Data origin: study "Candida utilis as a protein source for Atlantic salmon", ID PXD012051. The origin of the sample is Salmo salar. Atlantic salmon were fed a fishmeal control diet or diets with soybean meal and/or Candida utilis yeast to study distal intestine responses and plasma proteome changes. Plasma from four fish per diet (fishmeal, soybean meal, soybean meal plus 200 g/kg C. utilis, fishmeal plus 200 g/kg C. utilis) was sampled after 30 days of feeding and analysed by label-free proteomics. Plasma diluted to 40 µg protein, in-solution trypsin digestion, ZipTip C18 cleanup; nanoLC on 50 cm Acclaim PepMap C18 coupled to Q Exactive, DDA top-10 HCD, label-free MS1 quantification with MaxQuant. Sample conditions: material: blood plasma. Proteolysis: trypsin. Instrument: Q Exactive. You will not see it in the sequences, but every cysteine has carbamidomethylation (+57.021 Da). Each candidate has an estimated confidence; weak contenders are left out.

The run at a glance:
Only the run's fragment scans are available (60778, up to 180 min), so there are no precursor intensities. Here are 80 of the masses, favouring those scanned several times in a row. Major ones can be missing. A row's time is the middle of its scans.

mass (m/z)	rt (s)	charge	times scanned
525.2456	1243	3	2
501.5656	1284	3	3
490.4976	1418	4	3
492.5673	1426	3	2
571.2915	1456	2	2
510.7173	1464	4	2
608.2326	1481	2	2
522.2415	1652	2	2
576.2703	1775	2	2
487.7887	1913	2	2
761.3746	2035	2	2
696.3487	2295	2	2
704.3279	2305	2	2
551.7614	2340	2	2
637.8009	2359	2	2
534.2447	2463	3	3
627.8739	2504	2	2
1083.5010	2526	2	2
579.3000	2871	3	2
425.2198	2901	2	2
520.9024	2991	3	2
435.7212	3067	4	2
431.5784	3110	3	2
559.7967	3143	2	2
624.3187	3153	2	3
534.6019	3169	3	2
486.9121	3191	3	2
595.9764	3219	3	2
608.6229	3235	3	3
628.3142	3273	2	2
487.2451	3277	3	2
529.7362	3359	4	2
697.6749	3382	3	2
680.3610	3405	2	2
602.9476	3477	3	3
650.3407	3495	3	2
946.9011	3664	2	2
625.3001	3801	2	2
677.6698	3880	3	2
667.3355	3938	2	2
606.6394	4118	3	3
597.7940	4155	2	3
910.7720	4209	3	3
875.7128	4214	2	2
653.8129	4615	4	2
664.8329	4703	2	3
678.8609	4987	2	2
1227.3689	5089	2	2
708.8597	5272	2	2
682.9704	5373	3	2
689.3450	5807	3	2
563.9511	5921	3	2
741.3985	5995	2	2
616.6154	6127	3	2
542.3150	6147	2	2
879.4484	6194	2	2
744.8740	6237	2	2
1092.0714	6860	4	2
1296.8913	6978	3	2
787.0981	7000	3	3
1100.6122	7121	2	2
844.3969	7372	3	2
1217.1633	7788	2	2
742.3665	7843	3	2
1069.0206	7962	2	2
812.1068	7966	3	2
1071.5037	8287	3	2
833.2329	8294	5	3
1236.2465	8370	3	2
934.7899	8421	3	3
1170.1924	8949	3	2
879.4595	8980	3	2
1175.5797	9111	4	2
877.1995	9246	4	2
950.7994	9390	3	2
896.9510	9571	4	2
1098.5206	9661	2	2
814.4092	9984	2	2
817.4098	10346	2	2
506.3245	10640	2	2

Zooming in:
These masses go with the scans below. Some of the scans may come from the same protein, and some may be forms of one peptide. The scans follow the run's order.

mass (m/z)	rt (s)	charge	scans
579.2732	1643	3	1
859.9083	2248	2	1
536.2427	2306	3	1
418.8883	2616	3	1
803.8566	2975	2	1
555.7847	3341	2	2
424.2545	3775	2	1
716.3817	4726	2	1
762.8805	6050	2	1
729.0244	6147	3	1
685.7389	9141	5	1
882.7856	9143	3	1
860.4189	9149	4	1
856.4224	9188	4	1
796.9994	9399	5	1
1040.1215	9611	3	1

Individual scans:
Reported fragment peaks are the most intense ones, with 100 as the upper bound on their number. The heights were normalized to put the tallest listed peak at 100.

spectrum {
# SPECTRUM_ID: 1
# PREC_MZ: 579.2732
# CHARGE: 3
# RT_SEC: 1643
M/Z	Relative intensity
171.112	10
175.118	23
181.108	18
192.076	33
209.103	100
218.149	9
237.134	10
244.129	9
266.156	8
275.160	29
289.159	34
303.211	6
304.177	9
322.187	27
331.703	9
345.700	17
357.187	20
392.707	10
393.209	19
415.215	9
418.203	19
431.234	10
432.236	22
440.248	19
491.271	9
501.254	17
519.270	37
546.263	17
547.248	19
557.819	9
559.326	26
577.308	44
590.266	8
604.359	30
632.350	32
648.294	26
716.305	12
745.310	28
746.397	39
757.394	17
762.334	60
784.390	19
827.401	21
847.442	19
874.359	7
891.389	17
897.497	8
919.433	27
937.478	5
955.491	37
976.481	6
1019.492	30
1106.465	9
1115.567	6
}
Peak annotations: 303.211 y(2); 559.326 y(4); 1019.492 y(8); 590.266 y(9) 2+; 209.103 b(2); 322.187 b(3); 757.394 y(6)-CH4SO; 955.491 y(8)-CH4SO; 304.177 b(3)-H2O; 181.108 a(2)
Top hit: AHISFCPTM(ox)DQQRK selected as M+1 (prob. 0.90)
Source protein: Inter-alpha-trypsin inhibitor heavy chain H3 (LOC106565822, A0A1S3LD30)

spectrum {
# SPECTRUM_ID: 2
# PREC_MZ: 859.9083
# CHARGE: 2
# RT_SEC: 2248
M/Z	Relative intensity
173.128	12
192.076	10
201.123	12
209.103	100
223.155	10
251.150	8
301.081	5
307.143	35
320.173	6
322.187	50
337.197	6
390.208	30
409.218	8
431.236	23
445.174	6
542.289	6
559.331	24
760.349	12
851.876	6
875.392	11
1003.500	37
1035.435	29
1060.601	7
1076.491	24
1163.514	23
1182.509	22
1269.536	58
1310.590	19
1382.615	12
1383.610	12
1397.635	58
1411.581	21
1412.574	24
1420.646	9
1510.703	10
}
Peak annotations: 559.331 y(4); 1003.500 y(8); 1163.514 y(9); 1310.590 y(10); 1397.635 y(11); 1510.703 y(12); 209.103 b(2); 322.187 b(3); 409.218 b(4); 173.128 internal-IS-CO; 201.123 internal-IS; 223.155 internal-HI-CO; 251.150 internal-HI; 445.174 internal-PTMD
Top hit: AHISFCPTMDQQRK (prob. 0.90)
Source protein: Inter-alpha-trypsin inhibitor heavy chain H3 (LOC106565822, A0A1S3LD30)

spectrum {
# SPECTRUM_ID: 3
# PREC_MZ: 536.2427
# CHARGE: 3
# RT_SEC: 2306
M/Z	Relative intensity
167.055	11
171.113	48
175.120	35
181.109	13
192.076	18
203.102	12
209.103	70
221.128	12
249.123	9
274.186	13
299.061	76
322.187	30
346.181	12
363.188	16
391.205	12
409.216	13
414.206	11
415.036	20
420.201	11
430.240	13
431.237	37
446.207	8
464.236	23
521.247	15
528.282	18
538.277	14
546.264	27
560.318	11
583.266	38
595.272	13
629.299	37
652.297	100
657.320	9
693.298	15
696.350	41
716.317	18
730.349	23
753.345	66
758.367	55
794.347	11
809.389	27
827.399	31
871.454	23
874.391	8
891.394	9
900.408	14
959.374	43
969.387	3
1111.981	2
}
Compared with scan 2, the neutral mass is about 112.10 Da lighter. Shared peaks include scan 2's b(2), b(3) and b(4). Shifted by that mass: that scan's y(8) to 891.394 (y(7) here).
Peak annotations: 175.120 y(1); 431.237 y(3); 546.264 y(4); 693.298 y(5); 794.347 y(6); 891.394 y(7); 446.207 y(7) 2+; 209.103 b(2); 322.187 b(3); 409.216 b(4); 716.317 b(6); 414.206 y(3)-NH3; 629.299 y(5)-CH4SO; 730.349 y(6)-CH4SO; 827.399 y(7)-CH4SO; 391.205 b(4)-H2O; 538.277 b(5)-H2O; 181.109 a(2)
Top hit: AHISFCPTM(ox)DQQR (prob. 0.99)
Source protein: Inter-alpha-trypsin inhibitor heavy chain H3 (LOC106565822, A0A1S3LD30)
Likely also present: GDFTGMTSEK (2+, m/z 536.73): 363.188 y(3); 464.236 y(4); 595.272 y(5); 652.297 y(6); 753.345 y(7); 900.408 y(8)

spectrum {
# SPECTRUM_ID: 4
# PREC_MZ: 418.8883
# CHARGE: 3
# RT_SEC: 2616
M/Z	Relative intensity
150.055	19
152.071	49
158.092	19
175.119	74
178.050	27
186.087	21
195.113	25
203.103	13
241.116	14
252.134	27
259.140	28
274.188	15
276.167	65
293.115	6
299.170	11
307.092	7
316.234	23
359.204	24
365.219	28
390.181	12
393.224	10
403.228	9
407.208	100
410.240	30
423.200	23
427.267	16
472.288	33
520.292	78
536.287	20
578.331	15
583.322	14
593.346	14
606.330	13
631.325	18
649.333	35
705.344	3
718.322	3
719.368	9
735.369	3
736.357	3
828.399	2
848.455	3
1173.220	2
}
Peak annotations: 175.119 y(1); 276.167 y(2); 423.200 y(3); 536.287 y(4); 828.399 y(6); 427.267 b(4); 719.368 b(6); 158.092 y(1)-NH3; 259.140 y(2)-NH3; 359.204 y(3)-CH4SO; 203.103 y(3)-H2O 2+; 472.288 y(4)-CH4SO; 410.240 b(4)-NH3; 299.170 internal-LGQ
Top hit: KLGQYEIM(ox)TR (prob. 0.99)
Source protein: Inter-alpha-trypsin inhibitor heavy chain H3 (LOC106565822, A0A1S3LD30)

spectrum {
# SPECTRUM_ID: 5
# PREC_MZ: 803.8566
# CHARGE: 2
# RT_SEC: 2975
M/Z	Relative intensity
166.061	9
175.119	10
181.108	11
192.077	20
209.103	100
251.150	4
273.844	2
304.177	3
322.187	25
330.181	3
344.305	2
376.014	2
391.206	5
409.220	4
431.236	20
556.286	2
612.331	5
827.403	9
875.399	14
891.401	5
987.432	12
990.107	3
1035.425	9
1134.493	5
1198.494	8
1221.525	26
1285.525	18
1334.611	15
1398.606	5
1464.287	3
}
The same neutral mass as scan 3, at another charge, but 11 min later. Recurring here: scan 3's b(2), b(3), b(4), y(1), y(3) and y(7).
Peak annotations: 175.119 y(1); 431.236 y(3); 891.401 y(7); 1198.494 y(9); 1285.525 y(10); 1398.606 y(11); 209.103 b(2); 322.187 b(3); 409.220 b(4); 556.286 b(5); 827.403 y(7)-CH4SO; 987.432 y(8)-CH4SO; 1134.493 y(9)-CH4SO; 1221.525 y(10)-CH4SO; 1334.611 y(11)-CH4SO; 304.177 b(3)-H2O; 391.206 b(4)-H2O; 181.108 a(2); 251.150 internal-HI
Top hit: AHISFCPTM(ox)DQQR (prob. 0.99)
Source protein: Inter-alpha-trypsin inhibitor heavy chain H3 (LOC106565822, A0A1S3LD30)

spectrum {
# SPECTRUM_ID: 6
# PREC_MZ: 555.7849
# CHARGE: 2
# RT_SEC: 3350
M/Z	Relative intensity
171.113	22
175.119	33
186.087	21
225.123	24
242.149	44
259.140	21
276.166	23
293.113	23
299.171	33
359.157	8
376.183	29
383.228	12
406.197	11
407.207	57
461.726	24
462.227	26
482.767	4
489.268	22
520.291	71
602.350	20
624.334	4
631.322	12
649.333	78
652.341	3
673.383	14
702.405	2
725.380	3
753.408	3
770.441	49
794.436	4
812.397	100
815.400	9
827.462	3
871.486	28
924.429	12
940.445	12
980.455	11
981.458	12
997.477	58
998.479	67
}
Peak annotations: 175.119 y(1); 276.166 y(2); 407.207 y(3); 520.291 y(4); 649.333 y(5); 812.397 y(6); 997.477 y(8); 171.113 b(2); 299.171 b(3); 259.140 y(2)-NH3; 631.322 y(5)-H2O; 461.726 y(7)-H2O 2+; 980.455 y(8)-NH3; 186.087 internal-GQ; 293.113 internal-YE; 406.197 internal-YEI; 462.227 y(7)-H2O 2+ isotope; 981.458 y(8)-NH3 isotope; 998.479 y(8) isotope
Top hit: LGQYEIMTR (prob. 0.99)
Source protein: Inter-alpha-trypsin inhibitor heavy chain H3 (LOC106565822, A0A1S3LD30)

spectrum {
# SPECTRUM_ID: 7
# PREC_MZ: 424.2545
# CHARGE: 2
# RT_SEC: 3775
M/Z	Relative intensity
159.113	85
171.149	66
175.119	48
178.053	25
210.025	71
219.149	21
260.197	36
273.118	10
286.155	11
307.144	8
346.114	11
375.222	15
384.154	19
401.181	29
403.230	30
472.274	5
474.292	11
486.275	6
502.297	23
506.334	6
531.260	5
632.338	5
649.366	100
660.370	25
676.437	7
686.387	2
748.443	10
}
Peak annotations: 175.119 y(1); 403.230 y(3); 502.297 y(4); 649.366 y(5); 273.118 y(2)-NH3; 632.338 y(5)-NH3; 171.149 a(2)
Top hit: VVFVIDR (prob. 0.99)
Source protein: Inter-alpha-trypsin inhibitor heavy chain H3 (LOC106565822, A0A1S3LD30)

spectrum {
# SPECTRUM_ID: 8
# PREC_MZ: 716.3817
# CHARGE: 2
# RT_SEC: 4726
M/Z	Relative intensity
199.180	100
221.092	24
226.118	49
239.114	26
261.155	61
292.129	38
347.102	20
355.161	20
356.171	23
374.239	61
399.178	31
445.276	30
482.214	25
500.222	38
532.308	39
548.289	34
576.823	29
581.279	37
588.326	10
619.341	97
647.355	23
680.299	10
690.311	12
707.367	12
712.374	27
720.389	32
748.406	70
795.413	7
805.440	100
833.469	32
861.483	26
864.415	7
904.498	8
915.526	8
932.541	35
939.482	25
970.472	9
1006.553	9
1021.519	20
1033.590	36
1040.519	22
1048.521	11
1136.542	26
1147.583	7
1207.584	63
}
Peak annotations: 261.155 y(2); 374.239 y(3); 445.276 y(4); 532.308 y(5); 619.341 y(6); 720.389 y(7); 833.469 y(8); 932.541 y(9); 1033.590 y(10); 399.178 b(3); 500.222 b(4); 712.374 b(6); 576.823 y(11)-H2O 2+; 482.214 b(4)-H2O; 581.279 b(5)-H2O; 795.413 b(7)-H2O; 1040.519 b(10)-H2O; 707.367 precursor-H2O 2+; 239.114 internal-HT
Top hit: (carb)-FAHTVITSSALNK (prob. 0.85) or anything else (prob. 0.15)
Source protein: Inter-alpha-trypsin inhibitor heavy chain H3 (LOC106565822, A0A1S3LD30)

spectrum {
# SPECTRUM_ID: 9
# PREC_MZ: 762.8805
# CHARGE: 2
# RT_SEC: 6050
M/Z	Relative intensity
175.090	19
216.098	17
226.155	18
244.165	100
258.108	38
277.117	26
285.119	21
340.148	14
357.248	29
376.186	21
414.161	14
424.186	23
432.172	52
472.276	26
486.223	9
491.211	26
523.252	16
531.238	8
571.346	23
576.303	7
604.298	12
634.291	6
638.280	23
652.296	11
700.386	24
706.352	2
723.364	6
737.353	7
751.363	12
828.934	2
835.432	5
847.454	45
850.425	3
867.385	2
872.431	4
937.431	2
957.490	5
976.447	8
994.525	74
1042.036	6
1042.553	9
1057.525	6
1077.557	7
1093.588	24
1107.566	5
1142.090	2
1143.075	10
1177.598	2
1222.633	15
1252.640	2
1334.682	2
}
Peak annotations: 244.165 y(2); 357.248 y(3); 472.276 y(4); 571.346 y(5); 700.386 y(6); 847.454 y(7); 994.525 y(8); 1093.588 y(9); 1222.633 y(10); 432.172 b(4); 531.238 b(5); 226.155 y(2)-H2O; 285.119 b(3)-H2O; 414.161 b(4)-H2O; 216.098 internal-SQ; 258.108 internal-QE; 277.117 internal-FE; 376.186 internal-EVF; 424.186 internal-FFE; 491.211 internal-FEVD; 523.252 internal-EVFF
Top hit: SSQEVFFEVDLPK (prob. 0.99)
Source protein: Inter-alpha-trypsin inhibitor heavy chain H3 (LOC106565822, A0A1S3LD30)

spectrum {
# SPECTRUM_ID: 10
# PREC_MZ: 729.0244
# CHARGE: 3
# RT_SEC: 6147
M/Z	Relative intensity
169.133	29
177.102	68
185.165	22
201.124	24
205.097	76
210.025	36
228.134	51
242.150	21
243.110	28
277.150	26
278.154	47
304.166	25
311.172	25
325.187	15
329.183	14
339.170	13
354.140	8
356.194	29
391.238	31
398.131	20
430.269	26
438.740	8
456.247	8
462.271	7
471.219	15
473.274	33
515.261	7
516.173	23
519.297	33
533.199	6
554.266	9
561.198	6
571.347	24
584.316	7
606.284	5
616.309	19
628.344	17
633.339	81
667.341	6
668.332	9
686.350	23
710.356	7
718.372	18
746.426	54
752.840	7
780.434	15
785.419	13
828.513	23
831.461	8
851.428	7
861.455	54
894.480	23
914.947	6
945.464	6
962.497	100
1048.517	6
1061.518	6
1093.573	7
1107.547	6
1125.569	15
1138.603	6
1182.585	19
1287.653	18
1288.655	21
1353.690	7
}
Peak annotations: 278.154 y(2); 391.238 y(3); 462.271 y(4); 519.297 y(5); 633.339 y(6); 746.426 y(7); 861.455 y(8); 962.497 y(9); 1125.569 y(10); 1182.585 y(11); 205.097 b(2); 304.166 b(3); 616.309 y(6)-NH3; 945.464 y(9)-NH3; 1107.547 y(10)-H2O; 515.261 b(5)-H2O; 628.344 b(6)-H2O; 177.102 a(2); 228.134 internal-VQ; 242.150 internal-IQ; 243.110 internal-NGA; 311.172 internal-VQT-H2O; 329.183 internal-VQT; 356.194 internal-INGA; 471.219 internal-IQDN
Top hit: GFVQTIQDNGYTDINGALMK (prob. 0.99)
Source protein: Inter-alpha-trypsin inhibitor heavy chain H3 (LOC106565822, A0A1S3LD30)

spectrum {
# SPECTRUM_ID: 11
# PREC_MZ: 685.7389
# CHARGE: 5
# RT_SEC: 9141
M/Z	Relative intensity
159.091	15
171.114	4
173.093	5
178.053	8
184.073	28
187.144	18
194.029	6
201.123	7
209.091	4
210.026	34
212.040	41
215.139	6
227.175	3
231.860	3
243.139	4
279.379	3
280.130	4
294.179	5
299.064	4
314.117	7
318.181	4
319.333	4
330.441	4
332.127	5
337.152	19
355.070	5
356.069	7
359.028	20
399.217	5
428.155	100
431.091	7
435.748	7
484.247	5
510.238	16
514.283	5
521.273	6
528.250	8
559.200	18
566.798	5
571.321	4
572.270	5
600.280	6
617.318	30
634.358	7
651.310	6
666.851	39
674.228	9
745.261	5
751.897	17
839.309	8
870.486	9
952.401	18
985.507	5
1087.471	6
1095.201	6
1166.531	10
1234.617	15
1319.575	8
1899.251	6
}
Peak annotations: 521.273 y(4); 634.358 y(5); 870.486 y(7); 435.748 y(7) 2+; 985.507 y(8); 566.798 y(9) 2+; 617.318 y(10) 2+; 666.851 y(11) 2+; 751.897 y(13) 2+; 332.127 b(3); 484.247 y(8)-H2O 2+; 314.117 b(3)-H2O; 528.250 b(5)-H2O; 1234.617 b(11)-NH3; 173.093 a(2); 318.181 internal-FGI; 159.091 imm W
Top hit: EAMLTILNDLHEDDYFGIVTFDHVISTWK selected as M+2 (prob. 0.85) or EAMLTILN(deam)DLHEDDYFGIVTFDHVISTWK selected as M+1 (prob. 0.05)
Either deamidation, or the instrument picked a heavier isotope.
Source protein: Inter-alpha-trypsin inhibitor heavy chain H3 (LOC106565822, A0A1S3LD30)

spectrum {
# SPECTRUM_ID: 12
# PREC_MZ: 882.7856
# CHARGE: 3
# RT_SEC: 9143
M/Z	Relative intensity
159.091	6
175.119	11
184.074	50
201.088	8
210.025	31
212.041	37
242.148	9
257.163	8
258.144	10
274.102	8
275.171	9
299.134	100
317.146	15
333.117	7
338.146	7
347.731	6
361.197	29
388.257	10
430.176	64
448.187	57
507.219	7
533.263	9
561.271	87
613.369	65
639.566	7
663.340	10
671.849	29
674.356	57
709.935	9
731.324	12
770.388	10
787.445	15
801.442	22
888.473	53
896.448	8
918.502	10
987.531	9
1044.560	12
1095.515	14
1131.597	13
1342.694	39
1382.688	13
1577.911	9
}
Peak annotations: 275.171 y(2); 388.257 y(3); 613.369 y(5); 801.442 y(7); 888.473 y(8); 987.531 y(9); 1044.560 y(10); 1131.597 y(11); 1342.694 y(13); 671.849 y(13) 2+; 317.146 b(3); 448.187 b(4); 561.271 b(5); 674.356 b(6); 787.445 b(7); 257.163 y(2)-H2O; 258.144 y(2)-NH3; 663.340 y(13)-NH3 2+; 299.134 b(3)-H2O; 430.176 b(4)-H2O; 242.148 internal-QI; 274.102 internal-TDG
Top hit: (carb)-SVSMIILLTDGMPNSGVSSTPQIQK (prob. 0.90)
Source protein: Inter-alpha-trypsin inhibitor heavy chain H3 (LOC106565822, A0A1S3LD30)

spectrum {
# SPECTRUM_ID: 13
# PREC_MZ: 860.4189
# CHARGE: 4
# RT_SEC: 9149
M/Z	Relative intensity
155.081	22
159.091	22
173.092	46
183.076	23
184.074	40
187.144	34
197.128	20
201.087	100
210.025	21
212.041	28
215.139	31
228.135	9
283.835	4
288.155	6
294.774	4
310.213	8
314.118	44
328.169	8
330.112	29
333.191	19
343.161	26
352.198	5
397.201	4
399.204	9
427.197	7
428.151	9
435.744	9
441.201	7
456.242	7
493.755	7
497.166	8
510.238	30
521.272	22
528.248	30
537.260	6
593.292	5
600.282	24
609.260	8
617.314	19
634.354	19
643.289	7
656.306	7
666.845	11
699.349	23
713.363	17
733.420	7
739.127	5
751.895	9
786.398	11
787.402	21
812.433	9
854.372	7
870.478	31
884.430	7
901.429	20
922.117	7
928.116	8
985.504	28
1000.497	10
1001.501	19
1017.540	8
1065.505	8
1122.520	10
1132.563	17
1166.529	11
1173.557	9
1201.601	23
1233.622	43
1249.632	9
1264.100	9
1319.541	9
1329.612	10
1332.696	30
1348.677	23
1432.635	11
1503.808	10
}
Peak annotations: 333.191 y(2); 521.272 y(4); 634.354 y(5); 733.420 y(6); 870.478 y(7); 435.744 y(7) 2+; 985.504 y(8); 1132.563 y(9); 1233.622 y(10); 617.314 y(10) 2+; 1332.696 y(11); 666.845 y(11) 2+; 751.895 y(13) 2+; 201.087 b(2); 1001.501 b(9); 183.076 b(2)-H2O; 314.118 b(3)-H2O; 427.197 b(4)-H2O; 528.248 b(5)-H2O; 1249.632 b(11)-H2O; 173.092 a(2); 187.144 internal-LT-CO; 197.128 internal-LT-H2O; 215.139 internal-LT; 228.135 internal-LN; 343.161 internal-LND; 456.242 internal-ILND; 159.091 imm W
Top hit: EAMLTILNDLH(ox)EDDYFGIVTFDHVISTWK (prob. 0.45) or EAM(ox)LTILNDLHEDDYFGIVTFDHVISTWK (prob. 0.40)
The peaks do not settle the modification site.
Source protein: Inter-alpha-trypsin inhibitor heavy chain H3 (LOC106565822, A0A1S3LD30)

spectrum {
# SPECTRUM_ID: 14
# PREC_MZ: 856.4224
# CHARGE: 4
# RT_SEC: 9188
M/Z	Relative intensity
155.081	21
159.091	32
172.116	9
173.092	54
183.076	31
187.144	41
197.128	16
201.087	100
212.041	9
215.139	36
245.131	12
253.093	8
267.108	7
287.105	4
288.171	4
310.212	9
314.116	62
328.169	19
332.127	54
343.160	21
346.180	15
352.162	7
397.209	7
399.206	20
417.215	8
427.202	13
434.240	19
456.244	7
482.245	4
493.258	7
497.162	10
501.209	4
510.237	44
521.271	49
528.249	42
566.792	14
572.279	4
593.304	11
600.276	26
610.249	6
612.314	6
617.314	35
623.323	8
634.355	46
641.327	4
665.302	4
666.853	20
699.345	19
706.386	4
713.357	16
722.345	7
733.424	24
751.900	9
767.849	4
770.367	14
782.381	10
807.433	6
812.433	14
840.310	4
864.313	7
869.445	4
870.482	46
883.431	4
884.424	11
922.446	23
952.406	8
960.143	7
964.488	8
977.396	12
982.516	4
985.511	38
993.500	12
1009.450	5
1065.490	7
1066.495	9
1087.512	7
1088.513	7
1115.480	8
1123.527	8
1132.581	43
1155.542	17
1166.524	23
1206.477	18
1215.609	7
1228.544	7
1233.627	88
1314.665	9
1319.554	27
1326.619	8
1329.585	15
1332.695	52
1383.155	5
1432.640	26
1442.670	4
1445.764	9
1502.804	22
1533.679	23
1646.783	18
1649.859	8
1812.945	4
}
Peak annotations: 434.240 y(3); 521.271 y(4); 634.355 y(5); 733.424 y(6); 870.482 y(7); 985.511 y(8); 493.258 y(8) 2+; 1132.581 y(9); 566.792 y(9) 2+; 1233.627 y(10); 617.314 y(10) 2+; 1332.695 y(11); 666.853 y(11) 2+; 1445.764 y(12); 1502.804 y(13); 751.900 y(13) 2+; 1649.859 y(14); 1812.945 y(15); 964.488 y(16) 2+; 770.367 y(19) 3+; 884.424 y(22) 3+; 993.500 y(25) 3+; 201.087 b(2); 332.127 b(3); 417.215 y(3)-NH3; 1215.609 y(10)-H2O; 183.076 b(2)-H2O; 314.116 b(3)-H2O; 427.202 b(4)-H2O; 528.249 b(5)-H2O; 641.327 b(6)-H2O; 869.445 b(8)-NH3; 173.092 a(2); 187.144 internal-LT-CO; 197.128 internal-LT-H2O; 215.139 internal-LT; 245.131 internal-ML; 253.093 internal-DH; 267.108 internal-HE; 328.169 internal-MLT-H2O; 343.160 internal-LND; 346.180 internal-MLT; 352.162 internal-DHV; 456.244 internal-ILND; 497.162 internal-HEDD; 501.209 internal-TFDH; 159.091 imm W
Top hit: EAMLTILNDLHEDDYFGIVTFDHVISTWK (prob. 0.99)
Source protein: Inter-alpha-trypsin inhibitor heavy chain H3 (LOC106565822, A0A1S3LD30)

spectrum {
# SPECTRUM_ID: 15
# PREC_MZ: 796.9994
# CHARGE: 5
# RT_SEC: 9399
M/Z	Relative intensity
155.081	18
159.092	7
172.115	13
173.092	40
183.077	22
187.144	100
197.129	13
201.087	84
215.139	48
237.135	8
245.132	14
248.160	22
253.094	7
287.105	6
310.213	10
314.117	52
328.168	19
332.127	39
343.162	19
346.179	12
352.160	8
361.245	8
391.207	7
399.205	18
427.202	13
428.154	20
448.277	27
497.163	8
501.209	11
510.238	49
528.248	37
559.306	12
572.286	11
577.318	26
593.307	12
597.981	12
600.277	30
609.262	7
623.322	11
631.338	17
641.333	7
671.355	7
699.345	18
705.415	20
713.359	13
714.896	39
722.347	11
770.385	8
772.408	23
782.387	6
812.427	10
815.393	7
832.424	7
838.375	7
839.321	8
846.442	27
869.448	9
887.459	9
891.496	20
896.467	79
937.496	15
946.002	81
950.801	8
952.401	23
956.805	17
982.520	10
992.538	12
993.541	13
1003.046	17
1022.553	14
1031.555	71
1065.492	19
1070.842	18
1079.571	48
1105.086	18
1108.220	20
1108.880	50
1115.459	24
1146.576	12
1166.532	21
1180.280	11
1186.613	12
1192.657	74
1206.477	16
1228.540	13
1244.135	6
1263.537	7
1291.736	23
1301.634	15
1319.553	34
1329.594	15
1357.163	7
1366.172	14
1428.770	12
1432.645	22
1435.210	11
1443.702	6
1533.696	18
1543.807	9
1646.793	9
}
Relative to scan 14, the neutral mass is about 558.30 Da heavier. Recurring here: scan 14's b(2) and b(3). Shifted by that mass: that scan's y(3) to 992.538 (y(8) here), y(4) to 1079.571 (y(9) here), y(5) to 1192.657 (y(10) here), y(6) to 1291.736 (y(11) here), y(8) to 1543.807 (y(13) here).
Peak annotations: 248.160 y(2); 361.245 y(3); 448.277 y(4); 577.318 y(5); 705.415 y(6); 891.496 y(7); 992.538 y(8); 1079.571 y(9); 1192.657 y(10); 1291.736 y(11); 714.896 y(12) 2+; 1543.807 y(13); 772.408 y(13) 2+; 896.467 y(15) 2+; 597.981 y(15) 3+; 946.002 y(16) 2+; 1108.220 y(28) 3+; 201.087 b(2); 332.127 b(3); 559.306 y(5)-H2O; 887.459 y(15)-H2O 2+; 937.496 y(16)-NH3 2+; 993.541 y(17)-H2O 2+; 1357.163 y(23)-NH3 2+; 183.077 b(2)-H2O; 314.117 b(3)-H2O; 427.202 b(4)-H2O; 528.248 b(5)-H2O; 641.333 b(6)-H2O; 869.448 b(8)-NH3; 173.092 a(2); 187.144 internal-LT-CO; 197.129 internal-LT-H2O; 215.139 internal-LT; 237.135 internal-HV; 245.132 internal-ML; 253.094 internal-DH; 328.168 internal-MLT-H2O; 343.162 internal-LND; 346.179 internal-MLT; 352.160 internal-DHV; 497.163 internal-HEDD; 501.209 internal-TFDH; 159.092 imm W
Top hit: EAMLTILNDLHEDDYFGIVTFDHVISTWKESLTK (prob. 0.99)
Source protein: Inter-alpha-trypsin inhibitor heavy chain H3 (LOC106565822, A0A1S3LD30)

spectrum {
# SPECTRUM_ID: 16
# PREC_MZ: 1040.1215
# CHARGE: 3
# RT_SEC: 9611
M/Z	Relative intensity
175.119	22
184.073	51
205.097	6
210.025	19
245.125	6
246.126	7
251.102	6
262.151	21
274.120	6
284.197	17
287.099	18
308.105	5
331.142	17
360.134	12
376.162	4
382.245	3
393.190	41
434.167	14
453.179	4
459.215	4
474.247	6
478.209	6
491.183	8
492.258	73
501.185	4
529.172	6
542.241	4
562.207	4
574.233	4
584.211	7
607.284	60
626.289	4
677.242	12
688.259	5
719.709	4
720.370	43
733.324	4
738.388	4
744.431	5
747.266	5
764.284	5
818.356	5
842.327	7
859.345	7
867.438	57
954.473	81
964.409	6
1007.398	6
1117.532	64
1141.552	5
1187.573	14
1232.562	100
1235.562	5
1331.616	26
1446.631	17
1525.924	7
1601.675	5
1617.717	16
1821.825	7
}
Peak annotations: 175.119 y(1); 262.151 y(2); 393.190 y(3); 492.258 y(4); 607.284 y(5); 720.370 y(6); 867.438 y(7); 954.473 y(8); 1117.532 y(9); 1232.562 y(10); 1331.616 y(11); 1617.717 y(14); 1821.825 y(16); 677.242 b(7); 245.125 y(2)-NH3; 376.162 y(3)-NH3; 474.247 y(4)-H2O; 529.172 b(6)-NH3; 859.345 b(9)-H2O; 1007.398 b(10)-NH3; 205.097 internal-GF; 246.126 internal-CL-CO; 251.102 internal-YS; 274.120 internal-CL; 287.099 internal-GND; 308.105 internal-FC; 331.142 internal-CLG; 360.134 internal-MGGN; 434.167 internal-FGND; 478.209 internal-FCLG
Top hit: DAMGGNMSLFCLGFGNDVDYSFLDVMSR (prob. 0.99)
Source protein: Inter-alpha-trypsin inhibitor heavy chain H3 (LOC106565822, A0A1S3LD30)

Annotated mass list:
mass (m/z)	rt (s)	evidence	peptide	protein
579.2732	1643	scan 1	AHISFCPTM(ox)DQQRK selected as M+1	Inter-alpha-trypsin inhibitor heavy chain H3 (A0A1S3LD30)
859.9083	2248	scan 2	AHISFCPTMDQQRK	Inter-alpha-trypsin inhibitor heavy chain H3 (A0A1S3LD30)
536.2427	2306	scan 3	AHISFCPTM(ox)DQQR	Inter-alpha-trypsin inhibitor heavy chain H3 (A0A1S3LD30)
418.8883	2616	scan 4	KLGQYEIM(ox)TR	Inter-alpha-trypsin inhibitor heavy chain H3 (A0A1S3LD30)
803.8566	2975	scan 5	AHISFCPTM(ox)DQQR	Inter-alpha-trypsin inhibitor heavy chain H3 (A0A1S3LD30)
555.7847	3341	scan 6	LGQYEIMTR	Inter-alpha-trypsin inhibitor heavy chain H3 (A0A1S3LD30)
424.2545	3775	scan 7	VVFVIDR	Inter-alpha-trypsin inhibitor heavy chain H3 (A0A1S3LD30)
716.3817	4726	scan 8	(carb)-FAHTVITSSALNK	Inter-alpha-trypsin inhibitor heavy chain H3 (A0A1S3LD30)
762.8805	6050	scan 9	SSQEVFFEVDLPK	Inter-alpha-trypsin inhibitor heavy chain H3 (A0A1S3LD30)
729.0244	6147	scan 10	GFVQTIQDNGYTDINGALMK	Inter-alpha-trypsin inhibitor heavy chain H3 (A0A1S3LD30)
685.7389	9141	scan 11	EAMLTILNDLHEDDYFGIVTFDHVISTWK selected as M+2	Inter-alpha-trypsin inhibitor heavy chain H3 (A0A1S3LD30)
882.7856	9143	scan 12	(carb)-SVSMIILLTDGMPNSGVSSTPQIQK	Inter-alpha-trypsin inhibitor heavy chain H3 (A0A1S3LD30)
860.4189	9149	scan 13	EAMLTILNDLH(ox)EDDYFGIVTFDHVISTWK (site uncertain)	Inter-alpha-trypsin inhibitor heavy chain H3 (A0A1S3LD30)
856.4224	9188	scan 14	EAMLTILNDLHEDDYFGIVTFDHVISTWK	Inter-alpha-trypsin inhibitor heavy chain H3 (A0A1S3LD30)
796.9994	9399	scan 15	EAMLTILNDLHEDDYFGIVTFDHVISTWKESLTK	Inter-alpha-trypsin inhibitor heavy chain H3 (A0A1S3LD30)
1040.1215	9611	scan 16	DAMGGNMSLFCLGFGNDVDYSFLDVMSR	Inter-alpha-trypsin inhibitor heavy chain H3 (A0A1S3LD30)

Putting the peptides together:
- Scans 1, 2, 3, 4, 5, 6, 7, 8, 9, 10, 11, 12, 13, 14, 15 and 16: 12 peptides of Inter-alpha-trypsin inhibitor heavy chain H3 (LOC106565822, A0A1S3LD30). These scans cover residues 68-80, 83-95, 173-182, 231-244, 295-301, 315-348, 359-378, 396-420 and 424-451 of its 909 residues.